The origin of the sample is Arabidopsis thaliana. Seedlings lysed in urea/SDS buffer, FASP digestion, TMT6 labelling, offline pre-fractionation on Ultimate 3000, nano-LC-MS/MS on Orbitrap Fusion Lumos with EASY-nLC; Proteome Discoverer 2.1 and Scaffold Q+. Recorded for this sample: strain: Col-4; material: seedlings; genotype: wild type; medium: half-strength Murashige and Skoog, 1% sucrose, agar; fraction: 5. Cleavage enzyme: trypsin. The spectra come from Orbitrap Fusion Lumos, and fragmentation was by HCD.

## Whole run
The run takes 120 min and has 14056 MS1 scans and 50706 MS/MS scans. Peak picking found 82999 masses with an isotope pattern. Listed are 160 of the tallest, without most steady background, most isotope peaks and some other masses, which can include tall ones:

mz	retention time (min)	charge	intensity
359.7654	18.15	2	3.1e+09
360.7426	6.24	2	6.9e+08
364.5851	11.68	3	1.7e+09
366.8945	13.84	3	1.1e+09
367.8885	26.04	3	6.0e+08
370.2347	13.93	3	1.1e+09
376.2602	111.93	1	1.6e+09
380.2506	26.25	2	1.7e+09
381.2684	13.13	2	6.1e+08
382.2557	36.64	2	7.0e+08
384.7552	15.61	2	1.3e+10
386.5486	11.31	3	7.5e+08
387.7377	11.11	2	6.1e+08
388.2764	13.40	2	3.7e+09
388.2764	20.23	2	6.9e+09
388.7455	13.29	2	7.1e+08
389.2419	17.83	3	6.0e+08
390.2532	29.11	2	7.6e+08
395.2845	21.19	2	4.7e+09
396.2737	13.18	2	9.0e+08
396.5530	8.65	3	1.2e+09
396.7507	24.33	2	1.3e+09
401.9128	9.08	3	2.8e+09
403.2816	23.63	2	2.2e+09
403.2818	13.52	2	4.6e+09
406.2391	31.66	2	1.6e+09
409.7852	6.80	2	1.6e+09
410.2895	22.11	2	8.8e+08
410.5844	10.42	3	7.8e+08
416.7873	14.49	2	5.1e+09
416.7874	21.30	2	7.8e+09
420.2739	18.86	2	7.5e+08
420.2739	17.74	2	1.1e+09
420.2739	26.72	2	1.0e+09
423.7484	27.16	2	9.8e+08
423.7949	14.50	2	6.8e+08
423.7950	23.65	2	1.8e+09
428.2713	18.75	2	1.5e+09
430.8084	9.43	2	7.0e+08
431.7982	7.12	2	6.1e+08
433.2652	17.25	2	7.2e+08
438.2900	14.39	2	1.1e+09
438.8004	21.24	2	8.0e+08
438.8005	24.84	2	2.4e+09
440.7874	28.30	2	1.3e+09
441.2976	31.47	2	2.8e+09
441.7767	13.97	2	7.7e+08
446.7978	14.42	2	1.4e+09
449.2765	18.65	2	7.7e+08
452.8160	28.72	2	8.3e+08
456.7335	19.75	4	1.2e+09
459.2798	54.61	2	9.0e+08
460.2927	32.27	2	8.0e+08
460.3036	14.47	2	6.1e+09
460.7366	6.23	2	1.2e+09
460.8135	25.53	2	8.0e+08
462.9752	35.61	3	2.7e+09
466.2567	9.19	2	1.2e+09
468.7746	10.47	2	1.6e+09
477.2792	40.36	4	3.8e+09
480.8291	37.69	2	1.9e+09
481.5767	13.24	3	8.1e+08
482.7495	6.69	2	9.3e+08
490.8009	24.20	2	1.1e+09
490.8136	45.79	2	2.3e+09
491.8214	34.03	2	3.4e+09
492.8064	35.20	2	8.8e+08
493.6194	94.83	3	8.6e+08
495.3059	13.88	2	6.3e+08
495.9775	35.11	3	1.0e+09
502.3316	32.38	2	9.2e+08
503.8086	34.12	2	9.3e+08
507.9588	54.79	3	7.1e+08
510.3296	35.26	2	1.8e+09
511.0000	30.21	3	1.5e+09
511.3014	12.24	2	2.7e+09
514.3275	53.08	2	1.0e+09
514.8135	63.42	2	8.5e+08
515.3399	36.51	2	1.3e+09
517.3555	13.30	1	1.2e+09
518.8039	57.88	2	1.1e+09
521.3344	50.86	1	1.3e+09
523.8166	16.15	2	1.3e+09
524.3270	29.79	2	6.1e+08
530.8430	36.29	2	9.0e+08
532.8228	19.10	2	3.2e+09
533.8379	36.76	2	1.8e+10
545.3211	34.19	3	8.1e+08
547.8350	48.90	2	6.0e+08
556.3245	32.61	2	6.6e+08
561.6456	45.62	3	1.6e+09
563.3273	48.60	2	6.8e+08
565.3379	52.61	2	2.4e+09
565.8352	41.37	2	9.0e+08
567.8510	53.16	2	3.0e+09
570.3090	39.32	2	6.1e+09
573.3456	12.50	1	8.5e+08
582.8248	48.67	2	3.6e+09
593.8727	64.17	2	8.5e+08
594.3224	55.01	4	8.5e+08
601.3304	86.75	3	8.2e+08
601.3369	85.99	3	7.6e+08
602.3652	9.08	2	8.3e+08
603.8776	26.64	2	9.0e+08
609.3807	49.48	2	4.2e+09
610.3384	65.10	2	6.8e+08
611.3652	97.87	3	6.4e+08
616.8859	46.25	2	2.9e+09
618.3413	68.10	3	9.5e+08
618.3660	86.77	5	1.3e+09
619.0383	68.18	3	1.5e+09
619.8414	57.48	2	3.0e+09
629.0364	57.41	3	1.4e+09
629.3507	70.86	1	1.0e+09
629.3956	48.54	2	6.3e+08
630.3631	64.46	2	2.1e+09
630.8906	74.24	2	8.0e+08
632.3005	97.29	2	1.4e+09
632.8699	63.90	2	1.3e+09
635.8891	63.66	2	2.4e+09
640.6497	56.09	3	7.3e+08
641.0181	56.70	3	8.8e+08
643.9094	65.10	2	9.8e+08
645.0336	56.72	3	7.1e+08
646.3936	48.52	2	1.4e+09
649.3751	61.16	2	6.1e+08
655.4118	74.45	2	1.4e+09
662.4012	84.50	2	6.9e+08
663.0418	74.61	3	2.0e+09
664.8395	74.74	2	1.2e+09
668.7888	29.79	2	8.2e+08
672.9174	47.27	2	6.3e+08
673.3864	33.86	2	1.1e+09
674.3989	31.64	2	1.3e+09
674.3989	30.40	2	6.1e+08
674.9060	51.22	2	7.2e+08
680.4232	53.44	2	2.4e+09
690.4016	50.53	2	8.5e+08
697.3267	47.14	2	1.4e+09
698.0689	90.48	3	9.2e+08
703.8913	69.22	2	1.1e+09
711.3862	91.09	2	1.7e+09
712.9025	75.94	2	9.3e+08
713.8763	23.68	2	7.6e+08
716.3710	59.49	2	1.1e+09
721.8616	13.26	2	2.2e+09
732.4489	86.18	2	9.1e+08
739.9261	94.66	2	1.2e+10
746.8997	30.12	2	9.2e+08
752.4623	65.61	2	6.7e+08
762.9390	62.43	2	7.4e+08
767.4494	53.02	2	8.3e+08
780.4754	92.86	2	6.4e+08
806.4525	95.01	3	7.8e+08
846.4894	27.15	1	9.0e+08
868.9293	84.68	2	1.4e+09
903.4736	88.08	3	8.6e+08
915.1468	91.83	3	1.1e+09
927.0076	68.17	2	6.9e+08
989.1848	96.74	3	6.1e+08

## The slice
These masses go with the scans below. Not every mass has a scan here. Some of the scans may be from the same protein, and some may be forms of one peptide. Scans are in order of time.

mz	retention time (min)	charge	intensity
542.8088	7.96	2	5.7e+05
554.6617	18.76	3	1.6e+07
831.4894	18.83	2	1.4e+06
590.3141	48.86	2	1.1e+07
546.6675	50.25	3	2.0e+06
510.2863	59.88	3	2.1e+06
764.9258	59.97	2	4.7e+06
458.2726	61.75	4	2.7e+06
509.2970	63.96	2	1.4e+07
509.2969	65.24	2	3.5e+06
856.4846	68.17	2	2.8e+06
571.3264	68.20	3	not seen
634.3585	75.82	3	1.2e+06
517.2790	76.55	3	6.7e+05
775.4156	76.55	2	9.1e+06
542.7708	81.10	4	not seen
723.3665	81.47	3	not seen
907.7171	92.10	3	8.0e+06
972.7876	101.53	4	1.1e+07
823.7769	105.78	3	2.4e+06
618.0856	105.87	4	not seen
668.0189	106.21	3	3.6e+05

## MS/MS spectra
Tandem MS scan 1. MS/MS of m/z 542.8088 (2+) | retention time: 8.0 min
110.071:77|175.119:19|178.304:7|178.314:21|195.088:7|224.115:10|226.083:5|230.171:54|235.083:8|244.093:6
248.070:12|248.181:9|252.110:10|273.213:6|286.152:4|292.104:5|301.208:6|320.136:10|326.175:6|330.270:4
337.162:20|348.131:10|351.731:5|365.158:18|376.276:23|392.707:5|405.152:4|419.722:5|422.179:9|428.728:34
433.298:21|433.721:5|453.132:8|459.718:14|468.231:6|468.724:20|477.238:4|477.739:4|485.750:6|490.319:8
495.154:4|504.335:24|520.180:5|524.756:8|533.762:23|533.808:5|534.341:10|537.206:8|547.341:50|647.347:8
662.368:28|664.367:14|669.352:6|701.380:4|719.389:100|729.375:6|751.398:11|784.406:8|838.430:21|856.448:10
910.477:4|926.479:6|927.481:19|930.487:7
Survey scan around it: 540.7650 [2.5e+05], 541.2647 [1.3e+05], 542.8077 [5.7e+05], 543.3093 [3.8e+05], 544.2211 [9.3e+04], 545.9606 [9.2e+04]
Annotation: 175.119 = y(1); 647.347 = y(6); 784.406 = y(7); 392.707 = y(7) 2+; 301.208 = b(1); 669.352 = b(5); 286.152 = y(2)-NH3; 326.175 = b(5)-H2O 2+; 273.213 = a(1); 110.071 = Imm-H; 230.171 = tag ion
Peptide call: [TMT6plex]-AHGSSIQR
Conf.: confident, 98%
Protein: Periodic tryptophan protein 2 (PWP2, Q8VYZ5)

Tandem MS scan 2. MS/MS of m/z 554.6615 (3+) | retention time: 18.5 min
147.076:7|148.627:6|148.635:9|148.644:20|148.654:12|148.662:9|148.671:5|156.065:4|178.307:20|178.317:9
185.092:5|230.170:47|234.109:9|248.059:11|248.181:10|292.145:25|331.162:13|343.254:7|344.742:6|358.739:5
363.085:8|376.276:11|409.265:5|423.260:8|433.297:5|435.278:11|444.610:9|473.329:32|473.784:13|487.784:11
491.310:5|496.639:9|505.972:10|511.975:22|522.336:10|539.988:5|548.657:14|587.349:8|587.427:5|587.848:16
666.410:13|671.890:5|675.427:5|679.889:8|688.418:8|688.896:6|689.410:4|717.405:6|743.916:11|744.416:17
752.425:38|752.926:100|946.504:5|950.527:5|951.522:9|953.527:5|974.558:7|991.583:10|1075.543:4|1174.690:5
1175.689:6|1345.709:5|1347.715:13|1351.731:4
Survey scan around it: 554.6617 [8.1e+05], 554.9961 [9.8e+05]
Annotation: 147.076 = y(1); 234.109 = y(2); 331.162 = y(3); 688.418 = y(4); 946.504 = y(6); 1075.543 = y(7); 587.427 = b(1); 358.739 = b(2) 2+; 423.260 = b(3) 2+; 974.558 = b(4); 487.784 = b(4) 2+; 666.410 = b(5) 2+; 548.657 = precursor-H2O 3+; 230.170 = tag ion
Peptide call: [TMT6plex]-K[TMT6plex]EEEK[TMT6plex]PSQ
Conf.: probable, 90%
Protein: Mitochondrial pyruvate carrier 1 (MPC1, Q949R9)

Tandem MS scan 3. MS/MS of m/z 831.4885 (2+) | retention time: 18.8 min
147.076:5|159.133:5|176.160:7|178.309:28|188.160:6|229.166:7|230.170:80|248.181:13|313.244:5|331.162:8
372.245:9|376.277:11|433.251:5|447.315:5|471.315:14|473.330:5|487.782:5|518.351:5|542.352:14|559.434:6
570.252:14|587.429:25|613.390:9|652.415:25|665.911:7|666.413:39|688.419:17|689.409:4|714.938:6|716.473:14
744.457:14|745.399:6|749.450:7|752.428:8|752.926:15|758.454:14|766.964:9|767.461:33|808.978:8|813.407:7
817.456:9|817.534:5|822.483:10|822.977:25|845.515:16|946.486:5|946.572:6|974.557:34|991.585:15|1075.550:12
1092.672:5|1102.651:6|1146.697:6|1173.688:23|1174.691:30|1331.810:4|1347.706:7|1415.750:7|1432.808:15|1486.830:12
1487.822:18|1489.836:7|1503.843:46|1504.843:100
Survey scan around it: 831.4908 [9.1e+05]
The same neutral mass as scan 2, in a different charge state and at about the same time. Recurring here: that scan's b(1), b(4), b(4) 2+, b(5) 2+, y(1), y(3), y(4) and y(7).
Annotation: 147.076 = y(1); 331.162 = y(3); 688.419 = y(4); 817.456 = y(5); 1075.550 = y(7); 587.429 = b(1); 716.473 = b(2); 845.515 = b(3); 974.557 = b(4); 487.782 = b(4) 2+; 1331.810 = b(5); 666.413 = b(5) 2+; 714.938 = b(6) 2+; 758.454 = b(7) 2+; 749.450 = b(7)-H2O 2+; 559.434 = a(1); 822.483 = precursor-H2O 2+; 822.977 = precursor-NH3 2+; 542.352 = int K[TMT6plex]PS; 745.399 = int EEEK[TMT6plex]; 230.170 = tag ion
Peptide call: [TMT6plex]-K[TMT6plex]EEEK[TMT6plex]PSQ
Conf.: confident, 99%
Protein: Mitochondrial pyruvate carrier 1 (MPC1, Q949R9)

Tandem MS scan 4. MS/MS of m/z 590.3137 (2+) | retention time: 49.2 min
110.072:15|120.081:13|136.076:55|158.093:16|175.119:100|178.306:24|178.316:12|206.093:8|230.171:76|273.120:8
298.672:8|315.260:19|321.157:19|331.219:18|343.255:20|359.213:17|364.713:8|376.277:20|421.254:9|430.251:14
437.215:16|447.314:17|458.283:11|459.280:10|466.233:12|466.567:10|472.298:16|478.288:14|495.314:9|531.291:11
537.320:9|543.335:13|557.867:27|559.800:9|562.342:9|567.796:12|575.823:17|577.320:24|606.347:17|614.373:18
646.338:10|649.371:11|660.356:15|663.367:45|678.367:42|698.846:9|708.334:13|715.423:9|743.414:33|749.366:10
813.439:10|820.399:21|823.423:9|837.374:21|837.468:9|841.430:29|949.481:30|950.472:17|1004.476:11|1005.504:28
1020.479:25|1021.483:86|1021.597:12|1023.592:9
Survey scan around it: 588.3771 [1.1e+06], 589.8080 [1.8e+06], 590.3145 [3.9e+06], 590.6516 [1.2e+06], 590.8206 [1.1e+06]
Annotation: 175.119 = y(1); 437.215 = y(3); 708.334 = y(6); 837.374 = y(7); 343.255 = b(1); 472.298 = b(2); 543.335 = b(3); 614.373 = b(4); 743.414 = b(5); 1005.504 = b(7); 158.093 = y(1)-NH3; 273.120 = y(2)-NH3; 315.260 = a(1); 715.423 = a(5); 120.081 = Imm-F; 230.171 = tag ion
Peptide call: [TMT6plex]-IEAAEFDR
Conf.: confident, 99%
Protein: Sucrase/ferredoxin-like family protein (C24_LOCUS19318, A0A5S9XW38)

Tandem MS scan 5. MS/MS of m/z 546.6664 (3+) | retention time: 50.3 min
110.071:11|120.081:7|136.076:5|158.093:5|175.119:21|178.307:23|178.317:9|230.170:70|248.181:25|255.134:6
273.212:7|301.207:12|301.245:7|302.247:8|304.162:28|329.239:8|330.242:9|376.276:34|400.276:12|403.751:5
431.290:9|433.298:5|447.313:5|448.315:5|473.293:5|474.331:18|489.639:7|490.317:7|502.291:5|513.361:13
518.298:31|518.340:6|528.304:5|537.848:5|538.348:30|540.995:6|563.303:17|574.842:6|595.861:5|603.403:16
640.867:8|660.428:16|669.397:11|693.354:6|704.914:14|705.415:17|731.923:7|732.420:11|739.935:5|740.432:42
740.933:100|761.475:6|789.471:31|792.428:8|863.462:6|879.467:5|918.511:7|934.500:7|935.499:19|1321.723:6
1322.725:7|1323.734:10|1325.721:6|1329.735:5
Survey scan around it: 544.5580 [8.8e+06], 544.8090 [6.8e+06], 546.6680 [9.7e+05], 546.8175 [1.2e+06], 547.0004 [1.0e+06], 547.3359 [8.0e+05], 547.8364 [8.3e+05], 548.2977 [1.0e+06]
Annotation: 376.276 = y(1); 490.317 = y(2); 603.403 = y(3); 538.348 = y(5) 2+; 595.861 = y(6) 2+; 669.397 = y(7) 2+; 301.207 = b(1); 563.303 = b(3); 518.298 = b(5) 2+; 574.842 = b(6) 2+; 473.293 = y(2)-NH3; 273.212 = a(1); 540.995 = precursor-NH3 3+; 120.081 = Imm-F; 230.170 = tag ion
Peptide call: [TMT6plex]-AFDK[TMT6plex]DLNK[TMT6plex]
Conf.: confident, 99%
Protein: non-specific serine/threonine protein kinase (C24_LOCUS12725, A0A5S9XCI6)

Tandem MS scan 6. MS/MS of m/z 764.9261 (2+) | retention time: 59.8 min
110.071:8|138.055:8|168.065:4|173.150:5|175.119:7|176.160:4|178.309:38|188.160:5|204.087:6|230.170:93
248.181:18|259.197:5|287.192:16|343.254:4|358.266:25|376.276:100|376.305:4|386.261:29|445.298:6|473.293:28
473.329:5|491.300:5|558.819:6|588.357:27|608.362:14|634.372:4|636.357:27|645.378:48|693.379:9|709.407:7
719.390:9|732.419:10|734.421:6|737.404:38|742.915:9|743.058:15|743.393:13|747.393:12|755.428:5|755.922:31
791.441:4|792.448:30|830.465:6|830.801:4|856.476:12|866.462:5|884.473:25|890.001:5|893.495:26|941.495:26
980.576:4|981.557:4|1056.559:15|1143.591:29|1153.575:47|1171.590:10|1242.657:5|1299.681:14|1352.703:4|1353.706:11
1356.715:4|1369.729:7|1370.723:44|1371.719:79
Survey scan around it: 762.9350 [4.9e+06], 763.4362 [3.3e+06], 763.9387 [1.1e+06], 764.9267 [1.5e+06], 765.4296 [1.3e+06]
Annotation: 376.276 = y(1); 491.300 = y(2); 588.357 = y(3); 645.378 = y(4); 792.448 = y(5); 893.495 = y(6); 1056.559 = y(7); 1143.591 = y(8); 1242.657 = y(9); 287.192 = b(1); 386.261 = b(2); 473.293 = b(3); 636.357 = b(4); 737.404 = b(5); 884.473 = b(6); 941.495 = b(7); 1153.575 = b(9); 719.390 = b(5)-H2O; 866.462 = b(6)-H2O; 259.197 = a(1); 358.266 = a(2); 445.298 = a(3); 608.362 = a(4); 709.407 = a(5); 856.476 = a(6); 755.922 = precursor-H2O 2+; 230.170 = tag ion
Peptide call: [TMT6plex]-GVSYTFGPDK[TMT6plex]
Conf.: confident, 99%
Protein: Serine/threonine-protein phosphatase PP1 isozyme 2 (TOPP2, P48482) (or a close relative)

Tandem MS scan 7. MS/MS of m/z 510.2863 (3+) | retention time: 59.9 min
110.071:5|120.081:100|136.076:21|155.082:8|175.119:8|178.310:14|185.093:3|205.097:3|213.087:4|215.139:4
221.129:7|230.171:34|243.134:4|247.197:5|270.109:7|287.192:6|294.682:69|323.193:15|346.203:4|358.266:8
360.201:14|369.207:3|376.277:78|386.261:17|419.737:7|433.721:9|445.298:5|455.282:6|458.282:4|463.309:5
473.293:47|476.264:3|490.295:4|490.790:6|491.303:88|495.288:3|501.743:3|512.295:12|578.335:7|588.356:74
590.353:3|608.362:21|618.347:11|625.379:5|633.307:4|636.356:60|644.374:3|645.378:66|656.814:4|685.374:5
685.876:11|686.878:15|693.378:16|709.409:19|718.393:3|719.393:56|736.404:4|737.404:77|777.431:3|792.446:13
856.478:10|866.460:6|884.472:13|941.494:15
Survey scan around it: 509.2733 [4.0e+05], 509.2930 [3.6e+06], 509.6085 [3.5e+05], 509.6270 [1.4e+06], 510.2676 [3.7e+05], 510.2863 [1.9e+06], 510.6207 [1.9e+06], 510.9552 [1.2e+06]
Same neutral mass as scan 6, in a different charge state and at about the same time. Shared peaks include that scan's b(5), b(6), b(7), y(1), y(2), y(3), y(4) and y(5).
Annotation: 376.277 = y(1); 491.303 = y(2); 588.356 = y(3); 294.682 = y(3) 2+; 645.378 = y(4); 323.193 = y(4) 2+; 792.446 = y(5); 287.192 = b(1); 386.261 = b(2); 473.293 = b(3); 636.356 = b(4); 737.404 = b(5); 884.472 = b(6); 941.494 = b(7); 455.282 = b(3)-H2O; 618.347 = b(4)-H2O; 719.393 = b(5)-H2O; 866.460 = b(6)-H2O; 358.266 = a(2); 445.298 = a(3); 608.362 = a(4); 709.409 = a(5); 856.478 = a(6); 155.082 = int GP; 185.093 = int PD-CO; 205.097 = int FG; 213.087 = int PD; 270.109 = int GPD; 120.081 = Imm-F; 136.076 = Imm-Y; 230.171 = tag ion
Peptide call: [TMT6plex]-GVSYTFGPDK[TMT6plex]
Conf.: confident, 99%
Protein: Serine/threonine-protein phosphatase PP1 isozyme 2 (TOPP2, P48482) (or a close relative)

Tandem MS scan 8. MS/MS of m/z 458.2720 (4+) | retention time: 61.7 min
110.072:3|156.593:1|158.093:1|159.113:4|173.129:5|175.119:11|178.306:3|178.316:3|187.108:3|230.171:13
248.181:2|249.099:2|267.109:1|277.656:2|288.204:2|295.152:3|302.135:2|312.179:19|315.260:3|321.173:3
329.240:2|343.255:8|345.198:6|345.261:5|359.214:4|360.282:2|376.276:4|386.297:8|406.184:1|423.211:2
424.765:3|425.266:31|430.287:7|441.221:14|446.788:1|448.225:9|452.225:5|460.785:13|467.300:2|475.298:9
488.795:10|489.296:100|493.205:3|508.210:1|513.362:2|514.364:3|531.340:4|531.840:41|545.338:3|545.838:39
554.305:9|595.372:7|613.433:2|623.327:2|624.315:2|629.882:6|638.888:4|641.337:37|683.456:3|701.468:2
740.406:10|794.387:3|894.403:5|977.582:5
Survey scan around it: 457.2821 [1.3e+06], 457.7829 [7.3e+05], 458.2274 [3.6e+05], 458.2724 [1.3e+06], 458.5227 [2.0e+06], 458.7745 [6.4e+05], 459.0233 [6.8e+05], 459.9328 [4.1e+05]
Annotation: 175.119 = y(1); 312.179 = y(2); 156.593 = y(2) 2+; 441.221 = y(3); 554.305 = y(4); 277.656 = y(4) 2+; 641.337 = y(5); 321.173 = y(5) 2+; 740.406 = y(6); 425.266 = b(3) 2+; 460.785 = b(4) 2+; 977.582 = b(5); 489.296 = b(5) 2+; 545.838 = b(6) 2+; 595.372 = b(7) 2+; 638.888 = b(8) 2+; 158.093 = y(1)-NH3; 295.152 = y(2)-NH3; 423.211 = y(3)-H2O; 623.327 = y(5)-H2O; 624.315 = y(5)-NH3; 629.882 = b(8)-H2O 2+; 159.113 = int VS-CO; 187.108 = int VS; 249.099 = int EH-H2O; 267.109 = int EH; 110.072 = Imm-H; 230.171 = tag ion
Peptide call: [TMT6plex]-K[TMT6plex]FDAGIVSLEHR
Conf.: confident, 99%
Protein: hypothetical protein (AT9943_LOCUS17657, A0A7G2F3V5)

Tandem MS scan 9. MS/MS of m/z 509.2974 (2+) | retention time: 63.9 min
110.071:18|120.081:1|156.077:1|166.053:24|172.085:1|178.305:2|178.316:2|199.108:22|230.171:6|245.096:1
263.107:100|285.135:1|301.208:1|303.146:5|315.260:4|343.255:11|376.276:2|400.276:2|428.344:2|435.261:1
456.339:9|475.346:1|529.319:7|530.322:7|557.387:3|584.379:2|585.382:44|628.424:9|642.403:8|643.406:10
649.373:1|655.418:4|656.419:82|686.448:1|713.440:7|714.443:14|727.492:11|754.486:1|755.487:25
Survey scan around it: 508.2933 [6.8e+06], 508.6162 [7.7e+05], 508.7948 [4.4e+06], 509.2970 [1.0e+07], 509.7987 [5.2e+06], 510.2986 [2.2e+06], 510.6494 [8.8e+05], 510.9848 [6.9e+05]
Annotation: 166.053 = y(1); 263.107 = y(2); 343.255 = b(1); 456.339 = b(2); 585.382 = b(3); 656.419 = b(4); 755.487 = b(5); 199.108 = y(2)-CH4SO; 245.096 = y(2)-H2O; 315.260 = a(1); 428.344 = a(2); 557.387 = a(3); 628.424 = a(4); 727.492 = a(5); 230.171 = tag ion
Peptide call: [TMT6plex]-LIEAVPM[Oxidation]
Conf.: confident, 99%
Protein: Magnesium protoporphyrin IX methyltransferase, chloroplastic (CHLM, Q9SW18)

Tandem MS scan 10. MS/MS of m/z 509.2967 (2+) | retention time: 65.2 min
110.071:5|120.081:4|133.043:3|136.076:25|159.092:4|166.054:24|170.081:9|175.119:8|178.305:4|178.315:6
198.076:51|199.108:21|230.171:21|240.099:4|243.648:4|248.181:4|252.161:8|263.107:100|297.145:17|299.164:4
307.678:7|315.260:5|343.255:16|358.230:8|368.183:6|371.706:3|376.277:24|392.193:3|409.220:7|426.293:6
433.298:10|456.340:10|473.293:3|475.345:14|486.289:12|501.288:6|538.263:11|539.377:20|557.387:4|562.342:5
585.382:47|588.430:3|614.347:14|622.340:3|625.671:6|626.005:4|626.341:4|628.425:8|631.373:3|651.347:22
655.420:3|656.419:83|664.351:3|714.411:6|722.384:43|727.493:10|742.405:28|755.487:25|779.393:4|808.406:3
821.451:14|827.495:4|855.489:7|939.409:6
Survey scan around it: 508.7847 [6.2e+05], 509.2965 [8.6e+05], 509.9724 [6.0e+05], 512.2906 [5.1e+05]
The same precursor as scan 9. The peaks in common include that scan's b(1), b(2), b(3), b(4), b(5), y(1) and y(2).
Annotation: 166.054 = y(1); 263.107 = y(2); 343.255 = b(1); 456.340 = b(2); 585.382 = b(3); 656.419 = b(4); 755.487 = b(5); 199.108 = y(2)-CH4SO; 315.260 = a(1); 557.387 = a(3); 628.425 = a(4); 727.493 = a(5); 230.171 = tag ion
Peptide call: [TMT6plex]-LIEAVPM[Oxidation]
Conf.: confident, 98%
Protein: Magnesium protoporphyrin IX methyltransferase, chloroplastic (CHLM, Q9SW18)

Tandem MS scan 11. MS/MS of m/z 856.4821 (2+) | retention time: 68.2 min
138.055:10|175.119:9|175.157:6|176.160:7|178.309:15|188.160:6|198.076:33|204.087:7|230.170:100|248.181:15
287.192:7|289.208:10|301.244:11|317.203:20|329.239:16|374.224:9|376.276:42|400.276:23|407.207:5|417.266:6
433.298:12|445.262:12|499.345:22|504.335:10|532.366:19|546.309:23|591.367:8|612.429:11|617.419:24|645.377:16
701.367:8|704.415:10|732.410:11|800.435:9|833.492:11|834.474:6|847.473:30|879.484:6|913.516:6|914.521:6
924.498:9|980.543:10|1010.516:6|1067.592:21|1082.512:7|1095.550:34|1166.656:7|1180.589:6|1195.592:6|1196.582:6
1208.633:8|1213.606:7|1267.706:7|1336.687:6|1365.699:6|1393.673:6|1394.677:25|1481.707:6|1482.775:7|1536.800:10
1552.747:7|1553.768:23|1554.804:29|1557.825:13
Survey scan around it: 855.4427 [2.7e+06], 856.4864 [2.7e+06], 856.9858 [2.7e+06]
Annotation: 376.276 = y(1); 504.335 = y(2); 617.419 = y(3); 833.492 = y(5); 1067.592 = y(7); 1166.656 = y(8); 1267.706 = y(9); 287.192 = b(1); 374.224 = b(2); 445.262 = b(3); 546.309 = b(4); 645.377 = b(5); 732.410 = b(6); 879.484 = b(7); 1095.550 = b(9); 1208.633 = b(10); 1336.687 = b(11); 417.266 = a(3); 704.415 = a(6); 847.473 = precursor-H2O 2+; 230.170 = tag ion
Peptide call: [TMT6plex]-GSATVSFTDLQK[TMT6plex]
Conf.: probable, 90%
Protein: Putative methyltransferase At1g22800, mitochondrial (At1g22800, O80543)
Probable co-eluting peptide: [TMT6plex]-SPTGEVIFGGETMR (2+), giving 175.119 = y(1); 407.207 = y(3); 701.367 = b(5); 800.435 = b(6); 913.516 = b(7); 1393.673 = y(13)

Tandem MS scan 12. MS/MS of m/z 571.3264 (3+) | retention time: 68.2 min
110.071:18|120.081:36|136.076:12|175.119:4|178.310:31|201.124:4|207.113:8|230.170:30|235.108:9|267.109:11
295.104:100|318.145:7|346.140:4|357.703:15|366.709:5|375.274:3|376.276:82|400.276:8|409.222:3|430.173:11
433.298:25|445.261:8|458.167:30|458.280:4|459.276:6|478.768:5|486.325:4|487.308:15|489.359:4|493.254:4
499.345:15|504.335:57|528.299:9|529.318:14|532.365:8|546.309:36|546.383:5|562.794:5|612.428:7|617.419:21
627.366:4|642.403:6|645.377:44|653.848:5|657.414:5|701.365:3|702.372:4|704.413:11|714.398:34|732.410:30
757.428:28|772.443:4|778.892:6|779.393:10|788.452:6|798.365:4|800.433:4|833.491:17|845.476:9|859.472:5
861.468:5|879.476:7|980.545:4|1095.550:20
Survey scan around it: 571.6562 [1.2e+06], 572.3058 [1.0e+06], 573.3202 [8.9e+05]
The same neutral mass as scan 11, at another charge and at about the same time. Shared peaks include scan 11's b(5), b(6), b(7), b(9), y(1), y(2), y(3) and y(5).
Annotation: 376.276 = y(1); 504.335 = y(2); 617.419 = y(3); 833.491 = y(5); 445.261 = b(3); 546.309 = b(4); 645.377 = b(5); 732.410 = b(6); 879.476 = b(7); 1095.550 = b(9); 486.325 = y(2)-H2O; 487.308 = y(2)-NH3; 528.299 = b(4)-H2O; 627.366 = b(5)-H2O; 714.398 = b(6)-H2O; 861.468 = b(7)-H2O; 704.413 = a(6); 201.124 = int TV; 207.113 = int SF-CO; 235.108 = int SF; 120.081 = Imm-F; 230.170 = tag ion
Peptide call: [TMT6plex]-GSATVSFTDLQK[TMT6plex]
Conf.: confident, 99%
Protein: Putative methyltransferase At1g22800, mitochondrial (At1g22800, O80543)

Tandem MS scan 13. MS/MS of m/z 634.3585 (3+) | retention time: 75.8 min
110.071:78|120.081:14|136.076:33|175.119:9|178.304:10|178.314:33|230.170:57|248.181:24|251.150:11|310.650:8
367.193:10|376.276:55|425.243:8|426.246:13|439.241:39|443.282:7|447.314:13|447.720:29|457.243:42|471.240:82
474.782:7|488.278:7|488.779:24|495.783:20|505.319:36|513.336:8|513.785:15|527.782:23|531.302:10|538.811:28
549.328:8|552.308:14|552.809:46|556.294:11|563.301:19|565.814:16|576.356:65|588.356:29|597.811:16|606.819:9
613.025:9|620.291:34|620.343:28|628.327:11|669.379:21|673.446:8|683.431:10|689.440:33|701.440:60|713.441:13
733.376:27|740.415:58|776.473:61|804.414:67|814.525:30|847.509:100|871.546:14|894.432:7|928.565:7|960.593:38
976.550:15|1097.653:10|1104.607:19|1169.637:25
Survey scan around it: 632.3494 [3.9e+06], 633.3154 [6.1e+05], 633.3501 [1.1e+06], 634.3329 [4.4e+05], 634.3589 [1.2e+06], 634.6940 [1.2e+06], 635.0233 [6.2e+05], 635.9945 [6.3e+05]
Annotation: 376.276 = y(1); 505.319 = y(2); 576.356 = y(3); 689.440 = y(4); 776.473 = y(5); 847.509 = y(6); 960.593 = y(7); 1097.653 = y(8); 549.328 = y(8) 2+; 620.291 = b(4); 733.376 = b(5); 804.414 = b(6); 471.240 = b(7) 2+; 527.782 = b(8) 2+; 563.301 = b(9) 2+; 606.819 = b(10) 2+; 556.294 = b(4)-CH4SO; 669.379 = b(5)-CH4SO; 740.415 = b(6)-CH4SO; 597.811 = b(10)-H2O 2+; 613.025 = precursor-CH4SO 3+; 251.150 = int HL; 110.071 = Imm-H; 230.170 = tag ion
Peptide call: [TMT6plex]-ADGM[Oxidation]IAHLASLAEK[TMT6plex]
Conf.: confident, 99%
Protein: Magnesium protoporphyrin IX methyltransferase, chloroplastic (CHLM, Q9SW18)

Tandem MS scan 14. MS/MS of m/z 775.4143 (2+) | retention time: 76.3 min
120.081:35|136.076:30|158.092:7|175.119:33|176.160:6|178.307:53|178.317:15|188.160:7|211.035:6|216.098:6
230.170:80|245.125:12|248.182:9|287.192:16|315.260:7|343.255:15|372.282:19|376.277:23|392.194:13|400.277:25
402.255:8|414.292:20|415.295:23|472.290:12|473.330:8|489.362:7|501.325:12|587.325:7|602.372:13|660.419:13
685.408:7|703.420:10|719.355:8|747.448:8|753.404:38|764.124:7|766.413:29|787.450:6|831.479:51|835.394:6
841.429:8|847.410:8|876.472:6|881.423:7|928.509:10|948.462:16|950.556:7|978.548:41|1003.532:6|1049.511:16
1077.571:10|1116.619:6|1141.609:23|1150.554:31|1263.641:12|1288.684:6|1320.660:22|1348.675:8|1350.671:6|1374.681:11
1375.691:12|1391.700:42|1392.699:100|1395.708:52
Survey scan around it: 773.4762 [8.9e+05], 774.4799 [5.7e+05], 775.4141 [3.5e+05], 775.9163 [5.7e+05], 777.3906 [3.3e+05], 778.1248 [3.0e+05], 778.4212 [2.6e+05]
Annotation: 175.119 = y(1); 719.355 = y(5); 847.410 = y(6); 948.462 = y(7); 1049.511 = y(8); 1150.554 = y(9); 1263.641 = y(10); 287.192 = b(1); 400.277 = b(2); 501.325 = b(3); 602.372 = b(4); 703.420 = b(5); 831.479 = b(6); 978.548 = b(7); 1141.609 = b(8); 1288.684 = b(9); 158.092 = y(1)-NH3; 245.125 = y(2)-NH3; 392.194 = y(3)-NH3; 685.408 = b(5)-H2O; 372.282 = a(2); 473.330 = a(3); 950.556 = a(7); 766.413 = precursor-H2O 2+; 120.081 = Imm-F; 136.076 = Imm-Y; 230.170 = tag ion
Peptide call: [TMT6plex]-GLTTTQFYFSR
Conf.: confident, 99%
Protein: Magnesium protoporphyrin IX methyltransferase, chloroplastic (CHLM, Q9SW18)

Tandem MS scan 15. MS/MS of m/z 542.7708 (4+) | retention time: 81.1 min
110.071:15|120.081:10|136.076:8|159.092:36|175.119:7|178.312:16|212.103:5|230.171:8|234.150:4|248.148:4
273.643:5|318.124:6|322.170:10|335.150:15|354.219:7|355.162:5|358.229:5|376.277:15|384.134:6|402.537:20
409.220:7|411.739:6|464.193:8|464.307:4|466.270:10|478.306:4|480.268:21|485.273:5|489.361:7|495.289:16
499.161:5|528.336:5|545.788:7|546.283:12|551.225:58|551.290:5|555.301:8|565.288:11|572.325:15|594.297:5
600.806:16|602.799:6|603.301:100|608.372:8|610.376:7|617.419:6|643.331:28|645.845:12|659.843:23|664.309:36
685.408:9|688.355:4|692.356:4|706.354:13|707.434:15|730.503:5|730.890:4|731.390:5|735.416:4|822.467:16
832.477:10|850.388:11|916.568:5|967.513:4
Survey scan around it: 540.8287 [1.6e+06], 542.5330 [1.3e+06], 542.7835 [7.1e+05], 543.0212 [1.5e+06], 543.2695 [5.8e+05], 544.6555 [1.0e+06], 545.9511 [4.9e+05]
Annotation: 175.119 = y(1); 335.150 = y(2); 464.193 = y(3); 551.225 = y(4); 664.309 = y(5); 850.388 = y(6); 358.229 = b(1); 495.289 = b(2); 248.148 = b(2) 2+; 608.372 = b(3); 822.467 = b(5); 411.739 = b(5) 2+; 480.268 = b(6) 2+; 545.788 = b(7) 2+; 603.301 = b(8) 2+; 402.537 = b(8) 3+; 659.843 = b(9) 2+; 318.124 = y(2)-NH3; 594.297 = b(8)-H2O 2+; 384.134 = int DHM; 499.161 = int DHMD; 110.071 = Imm-H; 159.092 = Imm-W; 230.171 = tag ion
Peptide call: [TMT6plex]-QHIVDHMDLWLSEC[Carbamidomethyl]R
Conf.: confident, 99%
Protein: hypothetical protein (AT9943_LOCUS17657, A0A7G2F3V5)

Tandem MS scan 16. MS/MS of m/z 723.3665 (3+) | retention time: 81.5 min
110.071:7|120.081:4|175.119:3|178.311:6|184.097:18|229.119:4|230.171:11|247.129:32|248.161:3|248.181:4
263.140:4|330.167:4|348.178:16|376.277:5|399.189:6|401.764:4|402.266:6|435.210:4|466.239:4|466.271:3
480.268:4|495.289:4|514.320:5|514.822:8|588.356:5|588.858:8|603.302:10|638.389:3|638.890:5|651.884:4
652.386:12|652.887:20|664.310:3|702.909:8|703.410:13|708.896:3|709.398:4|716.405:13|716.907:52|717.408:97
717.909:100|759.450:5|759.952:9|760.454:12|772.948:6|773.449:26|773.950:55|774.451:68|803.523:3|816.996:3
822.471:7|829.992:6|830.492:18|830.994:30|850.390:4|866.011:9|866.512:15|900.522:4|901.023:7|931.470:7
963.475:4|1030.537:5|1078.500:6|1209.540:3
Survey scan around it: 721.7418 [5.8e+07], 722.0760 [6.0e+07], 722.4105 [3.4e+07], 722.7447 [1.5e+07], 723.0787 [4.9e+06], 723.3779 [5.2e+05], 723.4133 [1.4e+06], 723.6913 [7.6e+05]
The same neutral mass as scan 15, at another charge and at about the same time. The peaks in common include that scan's b(2), b(5), b(6) 2+, b(8) 2+, y(1), y(5) and y(6).
Annotation: 175.119 = y(1); 664.310 = y(5); 850.390 = y(6); 963.475 = y(7); 1078.500 = y(8); 1209.540 = y(9); 495.289 = b(2); 822.471 = b(5); 480.268 = b(6) 2+; 603.302 = b(8) 2+; 110.071 = Imm-H; 230.171 = tag ion
Peptide call: [TMT6plex]-QHIVDHMDLWLSEC[Carbamidomethyl]R
Conf.: likely, 75%
Alternative assignments: something else, unlikely, 25%
Protein: hypothetical protein (AT9943_LOCUS17657, A0A7G2F3V5), if the peptide is right

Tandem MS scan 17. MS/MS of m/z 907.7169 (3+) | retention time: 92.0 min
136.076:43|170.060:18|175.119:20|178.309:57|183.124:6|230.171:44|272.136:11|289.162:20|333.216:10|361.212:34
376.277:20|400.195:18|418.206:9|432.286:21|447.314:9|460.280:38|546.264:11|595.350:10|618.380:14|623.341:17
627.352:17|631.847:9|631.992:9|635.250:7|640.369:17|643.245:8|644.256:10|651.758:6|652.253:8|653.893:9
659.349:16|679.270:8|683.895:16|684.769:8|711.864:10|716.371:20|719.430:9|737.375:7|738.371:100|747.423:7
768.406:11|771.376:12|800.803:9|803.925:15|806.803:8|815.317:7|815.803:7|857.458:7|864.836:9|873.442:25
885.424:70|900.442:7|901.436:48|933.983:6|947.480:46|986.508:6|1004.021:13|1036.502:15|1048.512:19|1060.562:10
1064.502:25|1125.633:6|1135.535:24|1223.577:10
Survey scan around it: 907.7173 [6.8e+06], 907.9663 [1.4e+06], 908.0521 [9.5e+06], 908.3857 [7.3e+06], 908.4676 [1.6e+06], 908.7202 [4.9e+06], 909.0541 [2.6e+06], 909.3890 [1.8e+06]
Annotation: none made
Peptide call: no peptide assigned

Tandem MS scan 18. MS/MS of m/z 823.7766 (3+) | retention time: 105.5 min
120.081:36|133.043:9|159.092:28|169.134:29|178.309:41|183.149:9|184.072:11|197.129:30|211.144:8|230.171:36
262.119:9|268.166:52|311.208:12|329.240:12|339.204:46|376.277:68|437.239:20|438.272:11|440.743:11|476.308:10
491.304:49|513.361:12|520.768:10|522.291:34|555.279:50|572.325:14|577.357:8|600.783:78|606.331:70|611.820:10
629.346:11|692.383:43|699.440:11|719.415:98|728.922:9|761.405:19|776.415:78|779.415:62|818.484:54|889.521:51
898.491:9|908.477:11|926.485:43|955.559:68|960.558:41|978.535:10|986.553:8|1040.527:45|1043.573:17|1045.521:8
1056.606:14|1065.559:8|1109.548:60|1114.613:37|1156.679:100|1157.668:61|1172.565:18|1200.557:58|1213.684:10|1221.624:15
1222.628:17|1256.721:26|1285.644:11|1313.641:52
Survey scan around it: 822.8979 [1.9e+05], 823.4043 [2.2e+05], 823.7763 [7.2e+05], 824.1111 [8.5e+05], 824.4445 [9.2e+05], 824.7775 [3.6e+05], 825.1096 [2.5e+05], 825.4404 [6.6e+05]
Annotation: 376.277 = y(1); 491.304 = y(2); 606.331 = y(3); 719.415 = y(4); 818.484 = y(5); 889.521 = y(6); 960.558 = y(7); 1156.679 = y(9); 329.240 = b(1); 476.308 = b(2); 577.357 = b(3); 692.383 = b(4); 779.415 = b(5); 926.485 = b(6); 1040.527 = b(7); 1200.557 = b(8); 1313.641 = b(9); 761.405 = b(5)-H2O; 908.477 = b(6)-H2O; 898.491 = a(6); 1172.565 = a(8); 1285.644 = a(9); 169.134 = int PV-CO; 183.149 = int LP-CO; 197.129 = int PV; 211.144 = int LP; 262.119 = int FN; 268.166 = int PVA; 339.204 = int PVAA; 438.272 = int PVAAV; 120.081 = Imm-F; 133.043 = Imm-C(cam); 230.171 = tag ion
Peptide call: [TMT6plex]-VFTDSFNC[Carbamidomethyl]LPVAAVIDDK[TMT6plex]
Conf.: confident, 99%
Protein: Serine/threonine-protein phosphatase PP1 isozyme 2 (TOPP2, P48482)

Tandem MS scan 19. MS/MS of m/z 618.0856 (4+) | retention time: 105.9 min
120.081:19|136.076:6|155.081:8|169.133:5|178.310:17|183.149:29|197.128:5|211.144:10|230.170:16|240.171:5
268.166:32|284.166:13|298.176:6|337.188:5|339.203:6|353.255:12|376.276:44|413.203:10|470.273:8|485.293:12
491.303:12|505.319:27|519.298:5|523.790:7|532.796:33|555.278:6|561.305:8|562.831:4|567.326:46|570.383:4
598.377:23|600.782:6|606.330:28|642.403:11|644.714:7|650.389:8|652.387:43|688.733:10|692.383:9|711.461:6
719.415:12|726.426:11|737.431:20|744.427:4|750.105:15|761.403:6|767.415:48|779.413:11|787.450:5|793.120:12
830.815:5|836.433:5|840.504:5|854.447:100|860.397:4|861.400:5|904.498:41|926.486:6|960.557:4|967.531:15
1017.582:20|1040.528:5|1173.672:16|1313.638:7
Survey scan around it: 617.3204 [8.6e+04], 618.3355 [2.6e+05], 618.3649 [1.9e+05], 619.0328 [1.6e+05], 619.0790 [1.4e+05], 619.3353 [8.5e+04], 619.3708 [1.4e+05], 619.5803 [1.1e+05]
The same neutral mass as scan 18, in a different charge state and at about the same time. Recurring here: that scan's b(6), b(7), b(9), y(1), y(2), y(3), y(4) and y(7).
Annotation: 376.276 = y(1); 491.303 = y(2); 606.330 = y(3); 719.415 = y(4); 960.557 = y(7); 692.383 = b(4); 779.413 = b(5); 926.486 = b(6); 1040.528 = b(7); 1313.638 = b(9); 761.403 = b(5)-H2O; 120.081 = Imm-F; 230.170 = tag ion
Peptide call: [TMT6plex]-VFTDSFNC[Carbamidomethyl]LPVAAVIDDK[TMT6plex]
Conf.: confident, 99%
Protein: Serine/threonine-protein phosphatase PP1 isozyme 2 (TOPP2, P48482)

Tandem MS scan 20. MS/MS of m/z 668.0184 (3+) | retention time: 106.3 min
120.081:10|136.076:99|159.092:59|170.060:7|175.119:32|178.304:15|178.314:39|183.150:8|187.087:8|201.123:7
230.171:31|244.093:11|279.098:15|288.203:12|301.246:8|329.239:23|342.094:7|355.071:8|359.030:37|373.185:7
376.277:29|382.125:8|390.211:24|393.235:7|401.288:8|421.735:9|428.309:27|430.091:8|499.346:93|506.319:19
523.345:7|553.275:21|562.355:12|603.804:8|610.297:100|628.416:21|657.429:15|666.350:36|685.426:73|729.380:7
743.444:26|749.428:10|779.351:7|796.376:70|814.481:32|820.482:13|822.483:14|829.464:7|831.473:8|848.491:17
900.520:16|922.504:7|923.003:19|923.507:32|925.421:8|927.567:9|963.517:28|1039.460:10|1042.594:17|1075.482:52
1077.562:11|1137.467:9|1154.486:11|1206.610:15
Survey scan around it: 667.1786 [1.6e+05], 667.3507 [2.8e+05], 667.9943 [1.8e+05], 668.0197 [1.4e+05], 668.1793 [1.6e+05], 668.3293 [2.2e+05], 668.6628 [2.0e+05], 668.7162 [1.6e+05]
Annotation: 175.119 = y(1); 288.203 = y(2); 401.288 = y(3); 628.416 = y(5); 743.444 = y(6); 814.481 = y(7); 927.567 = y(8); 1042.594 = y(9); 393.235 = b(1); 506.319 = b(2); 666.350 = b(3); 1075.482 = b(6); 136.076 = Imm-Y; 230.171 = tag ion
Peptide call: [TMT6plex]-YIC[Carbamidomethyl]MYDIADQVLLR
Conf.: confident, 99%
Protein: Periodic tryptophan protein 2 (PWP2, Q8VYZ5)
Probable co-eluting peptide: [TMT6plex]-VVAWYDNEWGYSQR (3+), giving 390.211 = y(3); 428.309 = b(2); 499.346 = b(3); 553.275 = y(4); 610.297 = y(5); 685.426 = b(4); 796.376 = y(6); 848.491 = b(5); 925.421 = y(7); 963.517 = b(6); 1039.460 = y(8); 1077.562 = b(7); 1154.486 = y(9); 1206.610 = b(8)

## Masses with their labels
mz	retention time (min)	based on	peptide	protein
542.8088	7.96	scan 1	[TMT6plex]-AHGSSIQR	PWP2
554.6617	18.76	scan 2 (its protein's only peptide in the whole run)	[TMT6plex]-K[TMT6plex]EEEK[TMT6plex]PSQ	MPC1 (rests on one peptide)
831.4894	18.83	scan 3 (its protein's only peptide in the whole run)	[TMT6plex]-K[TMT6plex]EEEK[TMT6plex]PSQ	MPC1 (rests on one peptide)
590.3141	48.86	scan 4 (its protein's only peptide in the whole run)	[TMT6plex]-IEAAEFDR	Sucrase/ferredoxin-like family protein (A0A5S9XW38) (rests on one peptide)
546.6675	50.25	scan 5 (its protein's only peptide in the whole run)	[TMT6plex]-AFDK[TMT6plex]DLNK[TMT6plex]	non-specific serine/threonine protein kinase (A0A5S9XCI6) (rests on one peptide)
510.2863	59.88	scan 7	[TMT6plex]-GVSYTFGPDK[TMT6plex]	TOPP2 (or a close relative)
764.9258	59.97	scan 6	[TMT6plex]-GVSYTFGPDK[TMT6plex]	TOPP2 (or a close relative)
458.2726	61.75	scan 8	[TMT6plex]-K[TMT6plex]FDAGIVSLEHR	hypothetical protein (A0A7G2F3V5)
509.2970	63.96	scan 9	[TMT6plex]-LIEAVPM[Oxidation]	CHLM
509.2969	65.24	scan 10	[TMT6plex]-LIEAVPM[Oxidation]	CHLM
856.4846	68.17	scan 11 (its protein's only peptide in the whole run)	[TMT6plex]-GSATVSFTDLQK[TMT6plex]	At1g22800 (rests on one peptide)
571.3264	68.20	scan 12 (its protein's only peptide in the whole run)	[TMT6plex]-GSATVSFTDLQK[TMT6plex]	At1g22800 (rests on one peptide)
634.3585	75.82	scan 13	[TMT6plex]-ADGM[Oxidation]IAHLASLAEK[TMT6plex]	CHLM
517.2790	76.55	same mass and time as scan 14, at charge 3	[TMT6plex]-GLTTTQFYFSR	CHLM
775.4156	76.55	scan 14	[TMT6plex]-GLTTTQFYFSR	CHLM
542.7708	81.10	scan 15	[TMT6plex]-QHIVDHMDLWLSEC[Carbamidomethyl]R	hypothetical protein (A0A7G2F3V5)
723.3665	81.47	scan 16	[TMT6plex]-QHIVDHMDLWLSEC[Carbamidomethyl]R (uncertain)	hypothetical protein (A0A7G2F3V5), if the peptide is right
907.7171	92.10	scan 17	not assigned	-
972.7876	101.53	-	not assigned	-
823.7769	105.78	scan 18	[TMT6plex]-VFTDSFNC[Carbamidomethyl]LPVAAVIDDK[TMT6plex]	TOPP2
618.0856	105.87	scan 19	[TMT6plex]-VFTDSFNC[Carbamidomethyl]LPVAAVIDDK[TMT6plex]	TOPP2
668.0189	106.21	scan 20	[TMT6plex]-YIC[Carbamidomethyl]MYDIADQVLLR	PWP2

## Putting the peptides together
- Scans 1 and 20: 2 peptides of Periodic tryptophan protein 2 (PWP2, Q8VYZ5). These scans cover residues 644-657 and 849-856 of its 900 residues.
- Scans 6, 7, 18 and 19: 2 peptides of Serine/threonine-protein phosphatase PP1 isozyme 2 (TOPP2, P48482). These scans cover residues 157-174 and 228-237 of its 312 residues. 1 of the peptides could also come from a close relative.
- Scans 8 and 15: 2 peptides of hypothetical protein (AT9943_LOCUS17657, A0A7G2F3V5). These scans cover residues 107-118 and 927-941 of its 948 residues. Scan 16 may belong here too.
- Scans 9, 10, 13 and 14: 3 peptides of Magnesium protoporphyrin IX methyltransferase, chloroplastic (CHLM, Q9SW18). These scans cover residues 227-240 and 295-312 of its 312 residues.